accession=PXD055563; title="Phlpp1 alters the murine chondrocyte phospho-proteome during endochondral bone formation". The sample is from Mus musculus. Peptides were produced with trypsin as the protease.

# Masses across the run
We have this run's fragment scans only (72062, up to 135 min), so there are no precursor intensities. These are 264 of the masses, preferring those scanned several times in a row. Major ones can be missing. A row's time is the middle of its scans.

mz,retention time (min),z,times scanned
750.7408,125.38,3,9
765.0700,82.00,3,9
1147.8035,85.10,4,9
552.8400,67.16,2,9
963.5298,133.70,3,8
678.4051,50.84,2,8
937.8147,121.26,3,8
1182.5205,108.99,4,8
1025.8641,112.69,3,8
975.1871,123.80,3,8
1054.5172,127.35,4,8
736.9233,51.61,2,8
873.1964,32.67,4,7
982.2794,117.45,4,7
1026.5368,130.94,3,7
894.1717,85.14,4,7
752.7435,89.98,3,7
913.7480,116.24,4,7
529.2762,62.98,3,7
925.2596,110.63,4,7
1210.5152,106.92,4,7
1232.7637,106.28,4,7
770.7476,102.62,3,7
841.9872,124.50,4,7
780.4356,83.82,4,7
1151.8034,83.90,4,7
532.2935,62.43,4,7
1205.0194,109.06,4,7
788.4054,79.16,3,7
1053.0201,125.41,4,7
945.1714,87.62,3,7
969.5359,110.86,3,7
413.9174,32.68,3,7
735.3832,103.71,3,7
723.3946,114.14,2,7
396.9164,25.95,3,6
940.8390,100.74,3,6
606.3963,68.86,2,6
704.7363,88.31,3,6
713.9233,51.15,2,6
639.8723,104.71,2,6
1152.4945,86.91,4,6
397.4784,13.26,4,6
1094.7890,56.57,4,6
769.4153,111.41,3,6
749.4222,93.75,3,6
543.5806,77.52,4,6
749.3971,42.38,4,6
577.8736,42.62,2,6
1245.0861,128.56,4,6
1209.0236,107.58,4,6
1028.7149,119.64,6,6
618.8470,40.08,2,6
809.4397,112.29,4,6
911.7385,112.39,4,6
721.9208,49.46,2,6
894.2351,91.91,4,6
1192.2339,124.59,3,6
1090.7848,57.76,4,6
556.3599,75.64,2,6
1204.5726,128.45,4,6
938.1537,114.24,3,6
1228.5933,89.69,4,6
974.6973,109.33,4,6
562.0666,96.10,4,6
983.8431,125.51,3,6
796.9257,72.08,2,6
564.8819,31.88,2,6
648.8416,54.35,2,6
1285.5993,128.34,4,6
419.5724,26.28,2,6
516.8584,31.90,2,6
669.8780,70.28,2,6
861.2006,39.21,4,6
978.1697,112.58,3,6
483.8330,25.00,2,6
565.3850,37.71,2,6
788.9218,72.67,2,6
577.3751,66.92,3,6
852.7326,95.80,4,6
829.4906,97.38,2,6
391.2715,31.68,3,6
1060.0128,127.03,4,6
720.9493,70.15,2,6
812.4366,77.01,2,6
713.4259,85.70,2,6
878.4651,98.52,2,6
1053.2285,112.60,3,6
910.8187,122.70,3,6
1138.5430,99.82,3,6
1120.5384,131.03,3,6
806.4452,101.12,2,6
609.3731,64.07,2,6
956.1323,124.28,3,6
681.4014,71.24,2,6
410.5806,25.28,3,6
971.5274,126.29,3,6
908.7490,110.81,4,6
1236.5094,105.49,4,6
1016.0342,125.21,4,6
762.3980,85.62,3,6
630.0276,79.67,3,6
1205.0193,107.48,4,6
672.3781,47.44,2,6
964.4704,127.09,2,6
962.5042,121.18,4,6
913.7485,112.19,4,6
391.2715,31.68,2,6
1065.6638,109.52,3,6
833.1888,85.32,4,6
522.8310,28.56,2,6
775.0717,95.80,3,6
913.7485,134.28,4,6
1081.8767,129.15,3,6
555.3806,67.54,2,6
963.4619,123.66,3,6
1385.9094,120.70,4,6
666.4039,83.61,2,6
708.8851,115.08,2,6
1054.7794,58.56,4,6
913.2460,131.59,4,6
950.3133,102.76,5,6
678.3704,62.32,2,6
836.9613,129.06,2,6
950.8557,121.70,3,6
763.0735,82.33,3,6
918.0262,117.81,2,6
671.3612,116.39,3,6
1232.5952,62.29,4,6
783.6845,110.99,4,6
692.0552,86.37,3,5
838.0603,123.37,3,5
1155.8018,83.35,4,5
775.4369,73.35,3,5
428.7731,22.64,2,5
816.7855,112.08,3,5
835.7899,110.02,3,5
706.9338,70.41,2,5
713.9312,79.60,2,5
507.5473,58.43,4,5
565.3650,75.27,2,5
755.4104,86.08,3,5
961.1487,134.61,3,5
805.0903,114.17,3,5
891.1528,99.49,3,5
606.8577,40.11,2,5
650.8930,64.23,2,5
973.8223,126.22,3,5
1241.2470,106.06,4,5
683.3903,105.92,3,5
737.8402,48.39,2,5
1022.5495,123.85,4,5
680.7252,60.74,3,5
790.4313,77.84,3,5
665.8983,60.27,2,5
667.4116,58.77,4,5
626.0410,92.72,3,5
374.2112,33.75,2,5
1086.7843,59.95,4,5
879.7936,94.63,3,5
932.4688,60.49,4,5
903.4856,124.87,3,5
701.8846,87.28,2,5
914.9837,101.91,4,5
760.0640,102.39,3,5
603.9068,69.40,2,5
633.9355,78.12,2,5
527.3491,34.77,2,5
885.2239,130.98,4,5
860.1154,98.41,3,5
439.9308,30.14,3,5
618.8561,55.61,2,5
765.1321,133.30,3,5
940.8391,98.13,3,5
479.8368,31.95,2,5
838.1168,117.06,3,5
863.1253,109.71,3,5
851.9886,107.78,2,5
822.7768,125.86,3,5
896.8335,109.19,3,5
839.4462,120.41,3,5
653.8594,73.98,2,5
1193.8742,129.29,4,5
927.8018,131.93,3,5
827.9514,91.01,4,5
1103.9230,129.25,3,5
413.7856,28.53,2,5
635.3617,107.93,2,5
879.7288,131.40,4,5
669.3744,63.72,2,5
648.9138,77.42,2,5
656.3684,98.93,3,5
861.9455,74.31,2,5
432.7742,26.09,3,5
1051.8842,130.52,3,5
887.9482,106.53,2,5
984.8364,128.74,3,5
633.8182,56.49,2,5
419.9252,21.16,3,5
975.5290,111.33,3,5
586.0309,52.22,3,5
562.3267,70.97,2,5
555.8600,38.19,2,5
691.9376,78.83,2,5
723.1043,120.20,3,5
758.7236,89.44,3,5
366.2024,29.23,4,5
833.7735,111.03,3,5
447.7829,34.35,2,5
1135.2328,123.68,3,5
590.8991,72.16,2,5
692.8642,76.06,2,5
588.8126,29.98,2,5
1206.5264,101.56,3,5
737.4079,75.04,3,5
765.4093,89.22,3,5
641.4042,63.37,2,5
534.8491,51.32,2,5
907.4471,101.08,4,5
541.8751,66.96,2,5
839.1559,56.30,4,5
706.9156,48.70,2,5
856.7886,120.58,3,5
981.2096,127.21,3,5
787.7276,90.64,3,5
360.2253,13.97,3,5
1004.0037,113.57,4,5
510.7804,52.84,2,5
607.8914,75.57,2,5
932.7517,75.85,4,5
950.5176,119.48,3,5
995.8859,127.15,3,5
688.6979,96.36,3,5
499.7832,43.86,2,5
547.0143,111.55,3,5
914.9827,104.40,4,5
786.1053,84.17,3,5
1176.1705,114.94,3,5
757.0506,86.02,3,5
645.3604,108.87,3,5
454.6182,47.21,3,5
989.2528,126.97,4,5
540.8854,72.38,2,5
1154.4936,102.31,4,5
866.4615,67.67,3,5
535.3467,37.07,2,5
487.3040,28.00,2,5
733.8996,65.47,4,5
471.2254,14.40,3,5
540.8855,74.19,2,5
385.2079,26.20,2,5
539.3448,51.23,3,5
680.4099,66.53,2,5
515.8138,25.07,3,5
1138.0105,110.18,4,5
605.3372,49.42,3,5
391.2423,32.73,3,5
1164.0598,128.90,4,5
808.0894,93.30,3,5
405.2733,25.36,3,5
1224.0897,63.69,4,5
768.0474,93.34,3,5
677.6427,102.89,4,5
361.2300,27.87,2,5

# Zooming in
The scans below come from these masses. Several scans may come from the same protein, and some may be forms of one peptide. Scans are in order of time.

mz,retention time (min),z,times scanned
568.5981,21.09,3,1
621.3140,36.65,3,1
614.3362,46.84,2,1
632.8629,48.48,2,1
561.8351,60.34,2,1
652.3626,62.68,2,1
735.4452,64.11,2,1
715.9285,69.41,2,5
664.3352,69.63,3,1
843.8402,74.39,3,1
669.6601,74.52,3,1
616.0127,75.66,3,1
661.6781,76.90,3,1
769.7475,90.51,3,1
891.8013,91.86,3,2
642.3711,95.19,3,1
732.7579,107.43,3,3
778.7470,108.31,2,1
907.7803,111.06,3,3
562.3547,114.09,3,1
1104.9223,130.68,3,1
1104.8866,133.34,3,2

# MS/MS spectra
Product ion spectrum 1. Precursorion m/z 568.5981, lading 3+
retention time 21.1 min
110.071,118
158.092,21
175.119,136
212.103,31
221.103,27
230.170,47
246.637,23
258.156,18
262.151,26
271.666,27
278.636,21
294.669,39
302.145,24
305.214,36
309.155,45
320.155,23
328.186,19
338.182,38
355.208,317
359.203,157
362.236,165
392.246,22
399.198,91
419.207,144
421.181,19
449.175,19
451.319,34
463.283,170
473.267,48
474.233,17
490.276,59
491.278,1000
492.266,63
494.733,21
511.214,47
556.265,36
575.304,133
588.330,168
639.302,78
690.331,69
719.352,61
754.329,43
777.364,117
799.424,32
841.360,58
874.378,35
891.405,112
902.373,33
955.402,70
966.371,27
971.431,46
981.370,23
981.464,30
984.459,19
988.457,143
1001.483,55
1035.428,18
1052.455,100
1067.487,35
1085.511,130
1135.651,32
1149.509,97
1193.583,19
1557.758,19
Best match: (tmtpro)-GEPPNSDM(ox)HPM(ox)R
Confidence in the match: almost certain
Also possible: n/a
What each peak is: 491.28 (b_2), 355.21 (y_3-CH4SO), 463.28 (a_2), 588.33 (b_3), 362.24 (b_1), 419.21 (y_3), 175.12 (y_1), 110.07 (Imm-H), 1052.46 (y_9-CH4SO), 1149.51 (y_10-CH4SO), 639.30 (y_5-CH4SO), 955.40 (y_8-CH4SO), 492.27 (y_4-CH4SO), 841.36 (y_7-CH4SO), 1001.48 (b_7), 473.27 (b_2-H2O), 511.21 (internal PPNSD), 309.16 (internal PPN), 754.33 (y_6-CH4SO), 556.27 (y_4), 305.21 (tag ion), 799.42 (b_5), 212.10 (internal PN), 246.64 (y_4-CH4SO++), 158.09 (y_1-NH3), 278.64 (y_4++), 984.46 (b_7-NH3), 258.16 (y_2-CH4SO)

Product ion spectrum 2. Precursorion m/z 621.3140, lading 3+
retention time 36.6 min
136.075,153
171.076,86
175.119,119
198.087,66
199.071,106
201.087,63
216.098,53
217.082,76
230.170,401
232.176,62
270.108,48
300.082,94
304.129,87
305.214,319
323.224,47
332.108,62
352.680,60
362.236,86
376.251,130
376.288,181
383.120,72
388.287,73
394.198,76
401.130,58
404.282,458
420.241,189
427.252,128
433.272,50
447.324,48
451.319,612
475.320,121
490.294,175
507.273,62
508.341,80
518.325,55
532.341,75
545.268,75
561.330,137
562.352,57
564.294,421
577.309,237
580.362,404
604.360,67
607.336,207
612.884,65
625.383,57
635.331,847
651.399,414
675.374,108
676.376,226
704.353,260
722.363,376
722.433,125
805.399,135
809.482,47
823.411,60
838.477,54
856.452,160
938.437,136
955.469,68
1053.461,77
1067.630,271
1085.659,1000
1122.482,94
Best match: (tmtpro)-DSGASTDDSAAEK(tmtpro)
Confidence in the match: almost certain
Also possible: n/a
What each peak is: 635.33 (b_4), 451.32 (y_1), 564.29 (b_3), 651.40 (y_3), 580.36 (y_2), 722.36 (b_5), 305.21 (tag ion), 704.35 (b_5-H2O), 607.34 (a_4), 420.24 (b_1), 938.44 (b_7), 805.40 (b_6-H2O), 722.43 (y_4), 1122.48 (b_9-H2O), 1053.46 (b_8), 198.09 (internal SGA-H2O), 507.27 (b_2), 332.11 (internal TDD), 823.41 (b_6), 562.35 (y_2-H2O), 216.10 (internal SGA)

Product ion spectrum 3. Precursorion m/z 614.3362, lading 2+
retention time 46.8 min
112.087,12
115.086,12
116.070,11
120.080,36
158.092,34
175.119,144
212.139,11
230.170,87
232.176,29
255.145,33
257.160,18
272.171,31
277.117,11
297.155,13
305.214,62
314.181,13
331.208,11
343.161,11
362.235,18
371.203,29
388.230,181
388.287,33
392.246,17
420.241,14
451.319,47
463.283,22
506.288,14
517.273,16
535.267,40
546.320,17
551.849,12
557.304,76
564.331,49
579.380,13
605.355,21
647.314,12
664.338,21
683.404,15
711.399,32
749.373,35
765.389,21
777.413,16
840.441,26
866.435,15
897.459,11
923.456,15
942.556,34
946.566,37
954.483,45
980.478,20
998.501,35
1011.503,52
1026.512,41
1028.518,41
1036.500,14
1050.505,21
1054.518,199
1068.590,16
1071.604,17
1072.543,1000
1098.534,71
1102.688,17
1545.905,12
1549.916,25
Best match: (tmtpro)-GTTFEGGVR
Confidence in the match: almost certain
Also possible: n/a
What each peak is: 388.23 (y_4), 175.12 (y_1), 305.21 (tag ion), 564.33 (b_3), 954.48 (b_7), 120.08 (Imm-F), 158.09 (y_1-NH3), 711.40 (b_4), 371.20 (y_4-NH3), 840.44 (b_5), 463.28 (b_2), 664.34 (y_6), 765.39 (y_7), 257.16 (y_2-NH3), 362.24 (b_1), 546.32 (b_3-H2O), 517.27 (y_5), 683.40 (a_4), 866.44 (y_8), 314.18 (y_3-NH3), 647.31 (y_6-NH3), 112.09 (Imm-R-NH3), 897.46 (b_6), 343.16 (internal EGGV), 331.21 (y_3)

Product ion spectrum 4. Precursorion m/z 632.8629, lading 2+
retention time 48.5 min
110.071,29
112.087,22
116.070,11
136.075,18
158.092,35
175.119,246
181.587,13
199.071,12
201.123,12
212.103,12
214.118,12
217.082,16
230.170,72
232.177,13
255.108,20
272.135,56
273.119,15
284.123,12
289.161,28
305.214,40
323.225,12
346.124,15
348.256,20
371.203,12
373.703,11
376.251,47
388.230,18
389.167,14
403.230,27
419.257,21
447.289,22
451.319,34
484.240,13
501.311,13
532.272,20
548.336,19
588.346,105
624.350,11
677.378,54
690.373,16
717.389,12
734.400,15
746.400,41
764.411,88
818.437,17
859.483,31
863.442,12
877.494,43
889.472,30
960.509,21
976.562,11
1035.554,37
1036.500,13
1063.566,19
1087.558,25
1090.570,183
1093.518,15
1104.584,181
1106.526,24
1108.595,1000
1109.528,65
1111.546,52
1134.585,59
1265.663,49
Best match: unknown

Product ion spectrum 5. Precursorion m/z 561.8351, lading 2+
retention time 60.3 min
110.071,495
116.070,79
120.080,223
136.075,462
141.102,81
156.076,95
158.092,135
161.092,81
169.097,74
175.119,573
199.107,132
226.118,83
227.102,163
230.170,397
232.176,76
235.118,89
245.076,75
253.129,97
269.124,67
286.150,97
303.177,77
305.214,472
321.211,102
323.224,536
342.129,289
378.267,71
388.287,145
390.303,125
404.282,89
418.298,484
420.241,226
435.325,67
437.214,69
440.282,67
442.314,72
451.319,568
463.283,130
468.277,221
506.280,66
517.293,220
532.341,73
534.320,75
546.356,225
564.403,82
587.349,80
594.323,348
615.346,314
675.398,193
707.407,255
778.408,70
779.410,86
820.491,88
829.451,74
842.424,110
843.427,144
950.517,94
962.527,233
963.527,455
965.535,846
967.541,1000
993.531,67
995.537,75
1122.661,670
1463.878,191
Best match: (tmtpro)-SAMILQR
Confidence in the match: highly likely
Also possible: n/a
What each peak is: 1122.66 (precursor), 175.12 (y_1), 305.21 (tag ion), 594.32 (b_3), 707.41 (b_4), 158.09 (y_1-NH3), 463.28 (b_2), 286.15 (y_2-NH3), 820.49 (b_5), 303.18 (y_2)

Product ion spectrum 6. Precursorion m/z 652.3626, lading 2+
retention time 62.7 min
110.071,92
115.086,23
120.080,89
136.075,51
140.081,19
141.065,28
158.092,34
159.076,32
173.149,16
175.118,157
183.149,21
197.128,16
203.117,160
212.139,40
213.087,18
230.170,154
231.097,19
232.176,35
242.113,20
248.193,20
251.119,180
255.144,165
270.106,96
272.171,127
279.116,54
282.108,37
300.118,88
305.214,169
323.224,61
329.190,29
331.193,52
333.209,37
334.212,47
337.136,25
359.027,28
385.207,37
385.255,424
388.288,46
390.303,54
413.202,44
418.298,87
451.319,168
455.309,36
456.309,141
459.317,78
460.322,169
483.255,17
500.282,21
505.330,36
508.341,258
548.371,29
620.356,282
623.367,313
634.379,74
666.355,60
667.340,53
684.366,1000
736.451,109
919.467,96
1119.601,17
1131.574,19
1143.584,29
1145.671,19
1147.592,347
Best match: (tmtpro)-LSDPSDLPR
Confidence in the match: almost certain
Also possible: n/a
What each peak is: 684.37 (y_6), 385.26 (y_3), 620.36 (b_3), 305.21 (tag ion), 255.14 (y_2-NH3), 175.12 (y_1), 272.17 (y_2), 919.47 (b_6), 300.12 (internal SDP), 418.30 (b_1), 666.36 (y_6-H2O), 390.30 (a_1), 667.34 (y_6-NH3), 413.20 (internal PSDL), 282.11 (internal SDP-H2O), 505.33 (b_2), 158.09 (y_1-NH3), 500.28 (y_4), 213.09 (internal DP), 483.26 (y_4-NH3)

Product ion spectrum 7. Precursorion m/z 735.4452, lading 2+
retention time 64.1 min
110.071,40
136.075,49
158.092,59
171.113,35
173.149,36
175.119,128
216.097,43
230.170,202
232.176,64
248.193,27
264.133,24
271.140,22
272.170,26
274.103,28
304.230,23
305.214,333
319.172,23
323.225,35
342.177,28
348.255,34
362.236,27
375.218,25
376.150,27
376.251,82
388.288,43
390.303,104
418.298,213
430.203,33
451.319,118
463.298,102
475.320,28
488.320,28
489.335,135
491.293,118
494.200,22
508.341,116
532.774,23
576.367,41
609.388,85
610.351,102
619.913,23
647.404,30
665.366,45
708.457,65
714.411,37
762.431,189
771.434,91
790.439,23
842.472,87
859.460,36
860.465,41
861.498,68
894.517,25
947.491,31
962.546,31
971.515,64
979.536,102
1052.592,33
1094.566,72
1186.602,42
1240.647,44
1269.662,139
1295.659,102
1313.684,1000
Best match: (tmtpro)-LASADVTGK(tmtpro)
Confidence in the match: almost certain
Also possible: n/a
What each peak is: 305.21 (tag ion), 418.30 (b_1), 762.43 (b_5), 489.34 (b_2), 451.32 (y_1), 508.34 (y_2), 390.30 (a_1), 609.39 (y_3), 861.50 (b_6), 708.46 (y_4), 576.37 (b_3), 1052.59 (y_8), 962.55 (b_7), 647.40 (b_4), 274.10 (internal SAD), 894.52 (y_6)

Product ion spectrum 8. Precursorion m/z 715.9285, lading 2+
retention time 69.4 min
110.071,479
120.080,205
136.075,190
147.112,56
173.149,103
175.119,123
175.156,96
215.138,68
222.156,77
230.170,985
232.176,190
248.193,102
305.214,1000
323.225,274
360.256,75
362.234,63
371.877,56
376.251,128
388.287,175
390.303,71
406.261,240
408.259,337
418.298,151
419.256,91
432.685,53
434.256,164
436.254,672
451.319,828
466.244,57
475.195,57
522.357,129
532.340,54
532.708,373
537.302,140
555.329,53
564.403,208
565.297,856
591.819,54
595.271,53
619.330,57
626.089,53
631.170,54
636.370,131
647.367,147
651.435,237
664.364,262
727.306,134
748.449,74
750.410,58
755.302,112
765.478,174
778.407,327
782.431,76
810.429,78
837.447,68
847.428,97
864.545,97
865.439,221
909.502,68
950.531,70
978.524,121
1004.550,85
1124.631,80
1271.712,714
Best match: (tmtpro)-MEVNSLK(tmtpro) picked at isotope +2
Confidence in the match: almost certain
Also possible: n/a
What each peak is: 305.21 (tag ion), 565.30 (b_2), 451.32 (y_1), 436.25 (b_1), 408.26 (a_1), 778.41 (b_4), 664.36 (b_3), 651.44 (y_3), 865.44 (b_5), 564.40 (y_2), 765.48 (y_4), 537.30 (a_2), 636.37 (a_3), 978.52 (b_6), 847.43 (b_5-H2O), 864.55 (y_5), 748.45 (y_4-NH3), 950.53 (a_6), 837.45 (a_5), 750.41 (a_4)

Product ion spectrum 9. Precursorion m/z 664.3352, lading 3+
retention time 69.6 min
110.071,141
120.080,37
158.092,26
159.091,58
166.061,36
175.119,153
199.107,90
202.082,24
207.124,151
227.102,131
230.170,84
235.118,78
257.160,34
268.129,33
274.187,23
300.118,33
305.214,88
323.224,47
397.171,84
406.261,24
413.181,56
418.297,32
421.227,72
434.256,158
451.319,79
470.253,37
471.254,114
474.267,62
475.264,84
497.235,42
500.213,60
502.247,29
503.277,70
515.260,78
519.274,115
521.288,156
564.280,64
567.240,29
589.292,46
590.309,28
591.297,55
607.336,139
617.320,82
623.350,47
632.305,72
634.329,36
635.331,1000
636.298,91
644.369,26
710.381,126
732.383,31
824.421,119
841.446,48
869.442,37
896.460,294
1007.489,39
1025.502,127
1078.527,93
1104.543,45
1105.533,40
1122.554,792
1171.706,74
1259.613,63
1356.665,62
Best match: (tmtpro)-ESNPHPEWSFTTVR
Confidence in the match: almost certain
Also possible: n/a
What each peak is: 635.33 (b_3), 1122.55 (y_9), 896.46 (y_7), 434.26 (b_1), 521.29 (b_2), 175.12 (y_1), 207.12 (internal PH-CO), 110.07 (Imm-H), 607.34 (a_3), 227.10 (internal PE), 1025.50 (y_8), 710.38 (y_6), 199.11 (internal PE-CO), 305.21 (tag ion), 617.32 (b_3-H2O), 235.12 (internal PH), 632.31 (b_8-H2O++), 503.28 (b_2-H2O), 1259.61 (y_10), 1356.67 (y_11), 500.21 (internal PEWS), 159.09 (Imm-W), 413.18 (internal PEW), 841.45 (a_5), 623.35 (y_5), 1104.54 (y_9-H2O), 1105.53 (y_9-NH3), 1007.49 (y_8-H2O), 869.44 (b_5), 120.08 (Imm-F), 257.16 (y_2-NH3), 732.38 (b_4), 158.09 (y_1-NH3), 406.26 (a_1), 202.08 (internal SN), 274.19 (y_2)

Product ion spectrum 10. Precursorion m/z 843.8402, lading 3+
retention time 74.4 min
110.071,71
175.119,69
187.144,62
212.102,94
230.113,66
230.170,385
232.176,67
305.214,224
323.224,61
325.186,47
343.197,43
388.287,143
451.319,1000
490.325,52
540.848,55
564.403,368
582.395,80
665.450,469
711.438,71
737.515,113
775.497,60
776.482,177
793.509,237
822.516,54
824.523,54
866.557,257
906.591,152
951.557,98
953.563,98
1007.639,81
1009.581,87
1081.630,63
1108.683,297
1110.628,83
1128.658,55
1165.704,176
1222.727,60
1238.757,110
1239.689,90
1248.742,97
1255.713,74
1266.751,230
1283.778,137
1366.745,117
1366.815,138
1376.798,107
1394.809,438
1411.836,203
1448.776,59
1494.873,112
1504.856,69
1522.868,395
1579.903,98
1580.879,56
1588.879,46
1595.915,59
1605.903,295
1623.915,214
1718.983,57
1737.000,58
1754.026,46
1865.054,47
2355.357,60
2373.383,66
Best match: (tmtpro)-K(tmtpro)ELEGTQQTLQTIK(tmtpro)
Confidence in the match: almost certain
Also possible: n/a
What each peak is: 451.32 (y_1), 665.45 (y_3), 1394.81 (b_7), 1522.87 (b_8), 564.40 (y_2), 1108.68 (b_4), 1605.90 (b_9-H2O), 866.56 (b_2), 793.51 (y_4), 1266.75 (b_6), 305.21 (tag ion), 1623.92 (b_9), 776.48 (y_4-NH3), 1165.70 (b_5), 906.59 (y_5), 1366.82 (a_7), 737.52 (b_1), 1494.87 (a_8), 1238.76 (a_6), 1376.80 (b_7-H2O), 1248.74 (b_6-H2O), 212.10 (internal TQ-H2O), 1007.64 (y_6), 1504.86 (b_8-H2O), 230.11 (internal TQ), 775.50 (y_4-H2O), 1595.92 (a_9), 1737.00 (b_10), 1718.98 (b_10-H2O), 490.33 (b_3++), 1865.05 (b_11), 325.19 (internal QTL-H2O), 343.20 (internal QTL)

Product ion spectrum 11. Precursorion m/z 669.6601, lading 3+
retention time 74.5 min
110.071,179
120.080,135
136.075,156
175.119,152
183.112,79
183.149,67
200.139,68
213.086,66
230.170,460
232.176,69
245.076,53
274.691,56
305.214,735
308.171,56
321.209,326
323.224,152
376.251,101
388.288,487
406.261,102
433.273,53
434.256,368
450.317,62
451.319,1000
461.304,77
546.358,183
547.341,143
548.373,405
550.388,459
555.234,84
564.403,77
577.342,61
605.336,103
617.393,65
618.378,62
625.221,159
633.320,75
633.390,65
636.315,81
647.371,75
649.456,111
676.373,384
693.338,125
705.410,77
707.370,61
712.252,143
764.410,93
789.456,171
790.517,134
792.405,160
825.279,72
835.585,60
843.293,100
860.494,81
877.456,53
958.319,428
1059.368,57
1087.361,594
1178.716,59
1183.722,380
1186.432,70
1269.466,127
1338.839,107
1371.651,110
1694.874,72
Best match: (ac)-SDQDHSMDEVTAVVK(tmtpro)
Confidence in the match: almost certain
Also possible: n/a
What each peak is: 451.32 (y_1), 305.21 (tag ion), 1087.36 (b_9), 550.39 (y_2), 958.32 (b_8), 110.07 (Imm-H), 625.22 (b_5), 712.25 (b_6), 1269.47 (b_11-H2O), 649.46 (y_3), 843.29 (b_7), 825.28 (b_7-H2O), 1186.43 (b_10), 1059.37 (a_9), 245.08 (b_2)
Another precursor seems to contribute: (tmtpro)-GGWALAQTENQPK(tmtpro), 3+, precursor 670.04. Ions: 548.37 (y_2), 605.34 (b_3), 676.37 (b_4), 789.46 (b_5), 860.49 (b_6)

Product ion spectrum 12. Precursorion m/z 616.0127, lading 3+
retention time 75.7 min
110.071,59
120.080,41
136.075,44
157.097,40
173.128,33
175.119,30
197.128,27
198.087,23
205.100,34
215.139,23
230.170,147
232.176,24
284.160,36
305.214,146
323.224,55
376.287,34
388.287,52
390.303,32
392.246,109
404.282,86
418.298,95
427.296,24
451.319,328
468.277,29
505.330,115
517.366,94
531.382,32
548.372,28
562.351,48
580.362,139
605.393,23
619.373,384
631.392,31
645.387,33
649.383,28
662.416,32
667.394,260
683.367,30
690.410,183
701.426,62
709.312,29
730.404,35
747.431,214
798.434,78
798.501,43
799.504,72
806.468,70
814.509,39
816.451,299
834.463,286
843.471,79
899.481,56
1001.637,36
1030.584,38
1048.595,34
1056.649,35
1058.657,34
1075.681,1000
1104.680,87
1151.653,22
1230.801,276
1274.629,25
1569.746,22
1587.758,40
Best match: (tmtpro)-SLNAGSLTMSEK(tmtpro)
Confidence in the match: almost certain
Also possible: n/a
What each peak is: 619.37 (b_3), 451.32 (y_1), 816.45 (b_6-H2O), 834.46 (b_6), 667.39 (y_3), 747.43 (b_5), 690.41 (b_4), 305.21 (tag ion), 580.36 (y_2), 505.33 (b_2), 392.25 (b_1), 798.43 (y_4), 806.47 (a_6), 899.48 (y_5), 562.35 (y_2-H2O), 1030.58 (b_8-H2O), 730.40 (b_5-NH3), 1048.60 (b_8), 662.42 (a_4), 649.38 (y_3-H2O), 197.13 (internal LT-H2O), 215.14 (internal LT)

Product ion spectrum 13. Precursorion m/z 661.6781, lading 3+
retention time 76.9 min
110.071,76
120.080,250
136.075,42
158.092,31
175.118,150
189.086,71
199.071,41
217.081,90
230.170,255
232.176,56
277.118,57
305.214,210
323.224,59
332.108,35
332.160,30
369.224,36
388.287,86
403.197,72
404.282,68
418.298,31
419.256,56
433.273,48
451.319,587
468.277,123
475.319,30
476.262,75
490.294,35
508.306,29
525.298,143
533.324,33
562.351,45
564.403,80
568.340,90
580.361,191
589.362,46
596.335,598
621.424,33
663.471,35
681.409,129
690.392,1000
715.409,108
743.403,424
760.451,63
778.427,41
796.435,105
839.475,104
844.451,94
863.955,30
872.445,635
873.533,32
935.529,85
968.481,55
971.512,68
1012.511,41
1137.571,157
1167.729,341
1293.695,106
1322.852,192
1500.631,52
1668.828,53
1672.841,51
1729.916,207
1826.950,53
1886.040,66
Best match: (tmtpro)-YGAFEVSEDTEK(tmtpro)
Confidence in the match: almost certain
Also possible: n/a
What each peak is: 872.45 (b_5), 596.34 (b_3), 451.32 (y_1), 743.40 (b_4), 120.08 (Imm-F), 305.21 (tag ion), 580.36 (y_2), 525.30 (b_2), 681.41 (y_3), 468.28 (b_1), 715.41 (a_4), 796.44 (y_4), 844.45 (a_5), 568.34 (a_3), 217.08 (internal SE), 189.09 (internal SE-CO), 971.51 (b_6), 277.12 (internal FE), 562.35 (y_2-H2O), 136.08 (Imm-Y), 199.07 (internal SE-H2O), 778.43 (y_4-H2O), 1012.51 (y_6), 332.11 (internal SED)

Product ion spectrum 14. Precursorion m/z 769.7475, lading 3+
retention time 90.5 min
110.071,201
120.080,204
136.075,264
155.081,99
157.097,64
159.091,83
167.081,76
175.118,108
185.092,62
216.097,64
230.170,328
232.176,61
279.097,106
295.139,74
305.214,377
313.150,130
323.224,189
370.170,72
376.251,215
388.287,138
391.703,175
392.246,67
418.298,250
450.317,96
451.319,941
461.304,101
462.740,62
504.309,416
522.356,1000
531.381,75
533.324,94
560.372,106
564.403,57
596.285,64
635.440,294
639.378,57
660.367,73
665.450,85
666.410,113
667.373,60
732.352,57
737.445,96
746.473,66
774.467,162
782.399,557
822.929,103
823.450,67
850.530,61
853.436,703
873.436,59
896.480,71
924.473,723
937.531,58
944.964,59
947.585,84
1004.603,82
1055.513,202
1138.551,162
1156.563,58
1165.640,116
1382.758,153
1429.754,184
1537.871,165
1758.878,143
Best match: (tmtpro)-AQYDAAMTFGPSQIAK(tmtpro)
Confidence in the match: almost certain
Also possible: n/a
What each peak is: 522.36 (y_2), 451.32 (y_1), 924.47 (b_6), 853.44 (b_5), 782.40 (b_4), 504.31 (b_2), 305.21 (tag ion), 635.44 (y_3), 136.08 (Imm-Y), 376.25 (b_1), 120.08 (Imm-F), 1055.51 (b_7), 1138.55 (b_8-H2O), 313.15 (internal PSQ), 279.10 (internal YD), 155.08 (internal GP), 947.59 (y_6), 1004.60 (y_7), 167.08 (internal PS-H2O), 295.14 (internal PSQ-H2O), 370.17 (internal GPSQ), 896.48 (a_6), 746.47 (y_4-NH3), 216.10 (internal SQ), 157.10 (internal PS-CO), 185.09 (internal PS), 850.53 (y_5), 667.37 (b_3), 1156.56 (b_8), 639.38 (a_3)
Another precursor seems to contribute: (tmtpro)-ILQDYVEHQVDDEM(ox)M(ox)SAASQK(tmtpro), 4+, precursor 770.13. Ions: 531.38 (b_2), 666.41 (y_3), 737.45 (y_4), 774.47 (b_4), 937.53 (b_5), 1165.64 (b_7)

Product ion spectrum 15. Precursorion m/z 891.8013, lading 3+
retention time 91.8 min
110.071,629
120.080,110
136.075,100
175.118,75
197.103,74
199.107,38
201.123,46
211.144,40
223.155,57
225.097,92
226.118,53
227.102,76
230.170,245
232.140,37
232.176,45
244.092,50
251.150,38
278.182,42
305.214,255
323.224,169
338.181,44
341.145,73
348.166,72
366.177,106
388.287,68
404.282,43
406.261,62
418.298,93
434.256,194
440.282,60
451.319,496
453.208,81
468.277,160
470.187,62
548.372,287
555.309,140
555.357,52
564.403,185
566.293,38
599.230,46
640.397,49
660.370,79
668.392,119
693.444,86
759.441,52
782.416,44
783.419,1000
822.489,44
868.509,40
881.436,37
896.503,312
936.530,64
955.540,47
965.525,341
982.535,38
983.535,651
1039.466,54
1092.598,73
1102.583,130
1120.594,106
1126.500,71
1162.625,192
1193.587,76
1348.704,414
Best match: (tmtpro)-YSLDISHIDYPENEEIK(tmtpro)
Confidence in the match: almost certain
Also possible: n/a
What each peak is: 783.42 (b_4), 983.54 (b_6), 110.07 (Imm-H), 451.32 (y_1), 1348.70 (b_9), 965.53 (b_6-H2O), 896.50 (b_5), 305.21 (tag ion), 1162.63 (y_7), 564.40 (y_2), 468.28 (b_1), 555.31 (b_2), 1102.58 (b_7-H2O), 668.39 (b_3), 366.18 (internal HID), 1120.59 (b_7), 136.08 (Imm-Y), 225.10 (internal SH), 693.44 (y_3), 453.21 (internal DISH), 227.10 (internal PE), 197.10 (internal SH-CO), 341.15 (internal PEN), 1092.60 (a_7), 936.53 (y_5), 470.19 (internal PENE), 440.28 (a_1), 223.16 (internal HI-CO), 244.09 (internal EN), 640.40 (a_3), 955.54 (a_6), 201.12 (internal SL), 599.23 (internal PENEE), 338.18 (internal ISH), 822.49 (y_4), 868.51 (a_5), 199.11 (internal PE-CO), 251.15 (internal HI)

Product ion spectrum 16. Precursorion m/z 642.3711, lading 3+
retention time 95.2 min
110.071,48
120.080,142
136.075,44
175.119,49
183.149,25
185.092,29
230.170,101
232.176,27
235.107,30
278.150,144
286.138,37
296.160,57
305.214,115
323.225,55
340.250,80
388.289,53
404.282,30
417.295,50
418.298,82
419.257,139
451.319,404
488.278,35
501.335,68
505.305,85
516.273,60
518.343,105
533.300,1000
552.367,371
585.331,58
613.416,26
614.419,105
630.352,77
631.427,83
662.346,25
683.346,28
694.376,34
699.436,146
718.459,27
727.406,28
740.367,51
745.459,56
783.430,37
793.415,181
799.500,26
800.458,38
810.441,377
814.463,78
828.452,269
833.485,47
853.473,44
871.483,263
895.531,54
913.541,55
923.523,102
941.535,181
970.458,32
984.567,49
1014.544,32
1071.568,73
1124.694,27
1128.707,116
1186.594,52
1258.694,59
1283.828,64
Best match: (tmtpro)-NNPPTLIGDFTK(tmtpro)
Confidence in the match: almost certain
Also possible: n/a
What each peak is: 533.30 (b_2), 451.32 (y_1), 810.44 (b_5-H2O), 552.37 (y_2), 828.45 (b_5), 871.48 (y_5), 941.54 (b_6), 699.44 (y_3), 278.15 (internal PPT-H2O), 120.08 (Imm-F), 419.26 (b_1), 305.21 (tag ion), 923.52 (b_6-H2O), 505.31 (a_2), 814.46 (y_4), 630.35 (b_3), 516.27 (b_2-NH3), 296.16 (internal PPT), 913.54 (a_6), 984.57 (y_6), 853.47 (y_5-H2O), 800.46 (a_5), 286.14 (internal IGD), 727.41 (b_4)

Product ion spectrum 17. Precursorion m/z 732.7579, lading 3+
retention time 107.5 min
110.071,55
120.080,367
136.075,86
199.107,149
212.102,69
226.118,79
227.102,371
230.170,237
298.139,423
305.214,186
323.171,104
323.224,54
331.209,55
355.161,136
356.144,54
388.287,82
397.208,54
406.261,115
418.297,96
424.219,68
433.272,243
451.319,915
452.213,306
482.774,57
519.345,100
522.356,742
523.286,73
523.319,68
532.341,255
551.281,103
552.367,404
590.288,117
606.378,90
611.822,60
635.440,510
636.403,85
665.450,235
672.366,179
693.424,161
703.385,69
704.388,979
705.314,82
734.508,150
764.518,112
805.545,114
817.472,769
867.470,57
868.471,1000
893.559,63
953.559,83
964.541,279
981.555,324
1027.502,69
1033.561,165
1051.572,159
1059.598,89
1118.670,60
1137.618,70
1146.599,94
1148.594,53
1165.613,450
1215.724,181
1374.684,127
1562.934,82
Best match: (tmtpro)-QVGDIFSNPEAVLAK(tmtpro)
Confidence in the match: almost certain
Also possible: n/a
What each peak is: 704.39 (b_4), 451.32 (y_1), 817.47 (b_5), 522.36 (y_2), 635.44 (y_3), 1165.61 (b_8), 298.14 (internal PEA), 227.10 (internal PE), 120.08 (Imm-F), 964.54 (b_6), 532.34 (b_2), 433.27 (b_1), 305.21 (tag ion), 1033.56 (b_7-H2O), 1051.57 (b_7), 734.51 (y_4), 199.11 (internal PE-CO), 1374.68 (b_10-NH3), 805.55 (y_5), 1137.62 (a_8), 212.10 (internal NP), 397.21 (internal PEAV), 1148.59 (b_8-NH3)

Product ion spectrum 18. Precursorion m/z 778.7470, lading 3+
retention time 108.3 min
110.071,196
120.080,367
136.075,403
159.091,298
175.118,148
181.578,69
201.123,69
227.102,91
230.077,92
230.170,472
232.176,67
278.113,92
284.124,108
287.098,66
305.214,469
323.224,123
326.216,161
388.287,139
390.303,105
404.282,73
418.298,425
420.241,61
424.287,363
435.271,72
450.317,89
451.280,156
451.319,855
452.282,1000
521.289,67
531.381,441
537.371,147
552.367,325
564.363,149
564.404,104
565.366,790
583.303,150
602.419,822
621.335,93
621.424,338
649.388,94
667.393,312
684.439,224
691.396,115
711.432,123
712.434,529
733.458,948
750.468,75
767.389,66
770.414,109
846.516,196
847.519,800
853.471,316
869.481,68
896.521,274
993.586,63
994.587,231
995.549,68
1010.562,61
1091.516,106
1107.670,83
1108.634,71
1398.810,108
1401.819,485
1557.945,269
Best match: (tmtpro)-LIAMYNDGAEVWDTK(tmtpro)
Confidence in the match: almost certain
Also possible: n/a
What each peak is: 733.46 (b_4), 451.32 (y_1), 602.42 (b_3), 305.21 (tag ion), 531.38 (b_2), 418.30 (b_1), 136.08 (Imm-Y), 552.37 (y_2), 853.47 (y_4), 667.39 (y_3), 159.09 (Imm-W), 896.52 (b_5), 390.30 (a_1), 649.39 (y_3-H2O), 287.10 (internal NDG), 1010.56 (b_6)

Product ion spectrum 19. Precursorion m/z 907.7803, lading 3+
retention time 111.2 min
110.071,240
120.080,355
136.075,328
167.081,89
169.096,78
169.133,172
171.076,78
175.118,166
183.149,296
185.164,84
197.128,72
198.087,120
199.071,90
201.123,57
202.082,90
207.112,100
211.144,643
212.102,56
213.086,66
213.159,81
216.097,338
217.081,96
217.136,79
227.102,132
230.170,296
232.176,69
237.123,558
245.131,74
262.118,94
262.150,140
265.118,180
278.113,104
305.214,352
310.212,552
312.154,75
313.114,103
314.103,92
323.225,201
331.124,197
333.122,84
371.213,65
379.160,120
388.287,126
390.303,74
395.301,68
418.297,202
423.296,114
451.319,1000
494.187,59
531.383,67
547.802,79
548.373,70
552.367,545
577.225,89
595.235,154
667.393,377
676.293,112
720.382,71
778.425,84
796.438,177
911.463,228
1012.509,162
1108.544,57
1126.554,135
Best match: TYNTDVPLVLMNSFNTDEDTK(tmtpro)
Confidence in the match: almost certain
Also possible: n/a
What each peak is: 451.32 (y_1), 211.14 (internal PL), 237.12 (a_2), 310.21 (internal VPL), 552.37 (y_2), 667.39 (y_3), 120.08 (Imm-F), 305.21 (tag ion), 216.10 (internal NT), 136.08 (Imm-Y), 183.15 (internal PL-CO), 911.46 (y_5), 331.12 (internal NTD), 265.12 (b_2), 796.44 (y_4), 169.13 (internal VP-CO), 1012.51 (y_6), 595.24 (b_5), 1126.55 (y_7), 198.09 (internal NT-H2O), 379.16 (b_3), 423.30 (internal PLVL), 676.29 (b_6-H2O), 278.11 (internal YN), 313.11 (internal NTD-H2O), 217.08 (internal TD), 262.12 (internal FN), 202.08 (internal NS), 199.07 (internal TD-H2O), 577.23 (b_5-H2O), 333.12 (internal MNS), 778.43 (y_4-H2O), 185.16 (internal LV-CO), 213.16 (internal LV), 217.14 (internal LM-CO), 312.15 (internal DVP), 245.13 (internal LM), 197.13 (internal VP), 494.19 (internal YNTD), 1108.54 (y_7-H2O)

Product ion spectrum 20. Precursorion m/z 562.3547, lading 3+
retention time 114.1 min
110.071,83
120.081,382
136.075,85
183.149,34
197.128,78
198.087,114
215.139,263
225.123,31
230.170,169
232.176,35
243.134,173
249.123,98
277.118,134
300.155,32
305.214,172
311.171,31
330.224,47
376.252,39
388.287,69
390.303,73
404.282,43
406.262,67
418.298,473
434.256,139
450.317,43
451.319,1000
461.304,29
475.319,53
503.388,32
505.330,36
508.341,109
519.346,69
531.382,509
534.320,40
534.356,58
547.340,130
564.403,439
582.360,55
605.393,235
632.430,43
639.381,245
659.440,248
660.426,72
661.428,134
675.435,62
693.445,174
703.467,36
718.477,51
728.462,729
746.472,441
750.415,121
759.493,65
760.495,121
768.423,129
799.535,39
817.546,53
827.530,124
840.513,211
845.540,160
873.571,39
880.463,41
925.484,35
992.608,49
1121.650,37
Best match: (tmtpro)-LIQSVFEIK(tmtpro)
Confidence in the match: almost certain
Also possible: n/a
What each peak is: 451.32 (y_1), 728.46 (b_4-H2O), 531.38 (b_2), 418.30 (b_1), 746.47 (b_4), 564.40 (y_2), 120.08 (Imm-F), 215.14 (internal EI-CO), 659.44 (b_3), 840.51 (y_4), 693.45 (y_3), 243.13 (internal EI), 305.21 (tag ion), 845.54 (b_5), 277.12 (internal FE), 827.53 (b_5-H2O), 249.12 (internal FE-CO), 390.30 (a_1), 675.44 (y_3-H2O), 817.55 (a_5), 718.48 (a_4), 992.61 (b_6), 1121.65 (b_7), 503.39 (a_2), 225.12 (internal EI-H2O)

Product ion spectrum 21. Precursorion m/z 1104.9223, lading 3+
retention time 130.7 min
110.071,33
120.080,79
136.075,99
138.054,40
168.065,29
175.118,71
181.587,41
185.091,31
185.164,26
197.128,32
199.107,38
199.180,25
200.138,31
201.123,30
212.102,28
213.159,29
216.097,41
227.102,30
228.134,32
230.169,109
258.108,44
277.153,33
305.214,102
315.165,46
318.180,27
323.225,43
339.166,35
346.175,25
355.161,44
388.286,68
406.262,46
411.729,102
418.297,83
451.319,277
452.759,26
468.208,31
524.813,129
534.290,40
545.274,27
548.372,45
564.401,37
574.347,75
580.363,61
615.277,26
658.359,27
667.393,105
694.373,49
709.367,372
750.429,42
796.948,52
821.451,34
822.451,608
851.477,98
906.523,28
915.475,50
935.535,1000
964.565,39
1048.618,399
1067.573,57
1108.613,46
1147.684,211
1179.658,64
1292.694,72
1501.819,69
Relative to scan 12, this peptide measures about 1466.73 Da heavier. The peaks in common include that scan's y_1, y_2 and y_3.
Best match: (tmtpro)-TTSDLLLVMSNLYSLNAGSLTM(ox)SEK(tmtpro)
Confidence in the match: highly likely
Also possible: n/a
What each peak is: 935.54 (b_6), 822.45 (b_5), 1048.62 (b_7), 709.37 (b_4), 451.32 (y_1), 1147.68 (b_8), 667.39 (y_3), 305.21 (tag ion), 136.08 (Imm-Y), 851.48 (y_5-CH4SO), 1179.66 (y_9-CH4SO), 580.36 (y_2), 915.48 (y_5), 406.26 (b_1), 1108.61 (y_8-CH4SO), 315.17 (internal SNL), 750.43 (y_4-CH4SO), 216.10 (internal AGS), 964.57 (y_6-CH4SO), 277.15 (internal LY), 228.13 (internal NL), 200.14 (internal NL-CO), 201.12 (internal SL), 213.16 (internal LV), 185.16 (internal LV-CO)

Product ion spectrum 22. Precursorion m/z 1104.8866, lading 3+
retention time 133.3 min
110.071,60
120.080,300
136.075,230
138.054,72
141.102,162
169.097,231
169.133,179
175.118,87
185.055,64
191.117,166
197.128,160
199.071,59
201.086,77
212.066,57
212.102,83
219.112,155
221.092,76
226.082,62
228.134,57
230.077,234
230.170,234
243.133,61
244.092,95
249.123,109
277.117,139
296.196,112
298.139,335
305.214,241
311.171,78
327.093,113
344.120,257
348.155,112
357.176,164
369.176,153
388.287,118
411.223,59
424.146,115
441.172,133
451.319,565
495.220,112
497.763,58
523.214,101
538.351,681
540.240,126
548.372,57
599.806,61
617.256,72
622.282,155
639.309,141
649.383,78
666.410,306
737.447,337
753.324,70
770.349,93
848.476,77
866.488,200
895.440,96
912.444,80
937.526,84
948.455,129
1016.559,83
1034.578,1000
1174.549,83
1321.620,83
Best match: DNNPVVMLENELMYGVAFELPAEAQSK(tmtpro)
Confidence in the match: almost certain
Also possible: n/a
What each peak is: 1034.58 (y_7), 538.35 (y_2), 451.32 (y_1), 737.45 (y_4), 298.14 (internal PAE), 666.41 (y_3), 120.08 (Imm-F), 344.12 (b_3), 305.21 (tag ion), 230.08 (b_2), 169.10 (internal PA), 136.08 (Imm-Y), 866.49 (y_5), 169.13 (internal PV-CO), 191.12 (internal AF-CO), 357.18 (internal LEN), 141.10 (internal PA-CO), 197.13 (internal PV), 219.11 (internal AF), 622.28 (b_6-NH3), 369.18 (internal PAEA), 639.31 (b_6), 277.12 (internal FE), 441.17 (b_4), 540.24 (b_5), 424.15 (b_4-NH3), 327.09 (b_3-NH3), 348.16 (internal AFE), 296.20 (internal PVV), 249.12 (internal FE-CO), 523.21 (b_5-NH3), 244.09 (internal EN), 770.35 (b_7), 937.53 (y_6), 1016.56 (y_7-H2O), 212.10 (internal NP), 311.17 (internal NPV), 649.38 (y_3-NH3), 848.48 (y_5-H2O), 201.09 (internal AE), 221.09 (internal YG), 753.32 (b_7-NH3), 226.08 (internal EN-H2O), 243.13 (internal LE), 411.22 (internal ELPA), 212.07 (b_2-H2O), 228.13 (internal GVA)

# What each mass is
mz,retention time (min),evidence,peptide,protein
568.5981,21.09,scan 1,(tmtpro)-GEPPNSDM(ox)HPM(ox)R,Stk26
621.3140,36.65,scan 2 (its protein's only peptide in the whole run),(tmtpro)-DSGASTDDSAAEK(tmtpro),Plxdc2 (rests on one peptide)
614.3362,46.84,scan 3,(tmtpro)-GTTFEGGVR,Arsa
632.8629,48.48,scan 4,unassigned,-
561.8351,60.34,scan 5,(tmtpro)-SAMILQR,Exoc5 (or a close relative)
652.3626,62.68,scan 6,(tmtpro)-LSDPSDLPR,Exoc5
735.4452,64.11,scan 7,(tmtpro)-LASADVTGK(tmtpro),Wdr11
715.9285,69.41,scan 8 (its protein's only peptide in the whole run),(tmtpro)-MEVNSLK(tmtpro) picked at isotope +2,Golga3 (rests on one peptide)
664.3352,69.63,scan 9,(tmtpro)-ESNPHPEWSFTTVR,Stk26
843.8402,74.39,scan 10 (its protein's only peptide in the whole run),(tmtpro)-K(tmtpro)ELEGTQQTLQTIK(tmtpro),Golga3 (rests on one peptide)
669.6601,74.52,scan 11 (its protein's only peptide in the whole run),(ac)-SDQDHSMDEVTAVVK(tmtpro),Sp1 (rests on one peptide)
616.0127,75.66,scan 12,(tmtpro)-SLNAGSLTMSEK(tmtpro),Ugp2
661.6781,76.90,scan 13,(tmtpro)-YGAFEVSEDTEK(tmtpro),Wdr11
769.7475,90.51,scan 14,(tmtpro)-AQYDAAMTFGPSQIAK(tmtpro),Arsa
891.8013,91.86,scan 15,(tmtpro)-YSLDISHIDYPENEEIK(tmtpro),Wdr11
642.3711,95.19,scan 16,(tmtpro)-NNPPTLIGDFTK(tmtpro),Stk26
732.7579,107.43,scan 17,(tmtpro)-QVGDIFSNPEAVLAK(tmtpro),Exoc5
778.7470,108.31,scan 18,(tmtpro)-LIAMYNDGAEVWDTK(tmtpro),Wdr11
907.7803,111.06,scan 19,TYNTDVPLVLMNSFNTDEDTK(tmtpro),Ugp2
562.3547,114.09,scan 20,(tmtpro)-LIQSVFEIK(tmtpro),Exoc5
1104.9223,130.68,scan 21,(tmtpro)-TTSDLLLVMSNLYSLNAGSLTM(ox)SEK(tmtpro),Ugp2
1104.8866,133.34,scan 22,DNNPVVMLENELMYGVAFELPAEAQSK(tmtpro),Pdhb

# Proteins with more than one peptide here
- Scans 1, 9 and 16: 3 peptides of Serine/threonine-protein kinase 26 (Stk26, Q99JT2). These scans cover residues 215-226, 234-245 and 317-330 of its 416 residues.
- Scans 3 and 14: 2 peptides of Arylsulfatase A (Arsa, P50428). These scans cover residues 302-310 and 463-478 of its 506 residues.
- Scans 5, 6, 17 and 20: 4 peptides of Exocyst complex component 5 (Exoc5, Q3TPX4). These scans cover residues 260-283, 361-367 and 433-441 of its 708 residues. 1 of the peptides could also come from a close relative.
- Scans 7, 13, 15 and 18: 4 peptides of WD repeat-containing protein 11 (Wdr11, Q8K1X1). These scans cover residues 86-94, 765-779, 867-883 and 1162-1173 of its 1223 residues.
- Scans 8 and 10: 2 peptides of Golgin subfamily A member 3 (Golga3, P55937). These scans cover residues 1182-1188 and 1312-1325 of its 1487 residues.
- Scans 12, 19 and 21: 3 peptides of UTP--glucose-1-phosphate uridylyltransferase (Ugp2, Q91ZJ5). These scans cover residues 152-172 and 397-421 of its 508 residues.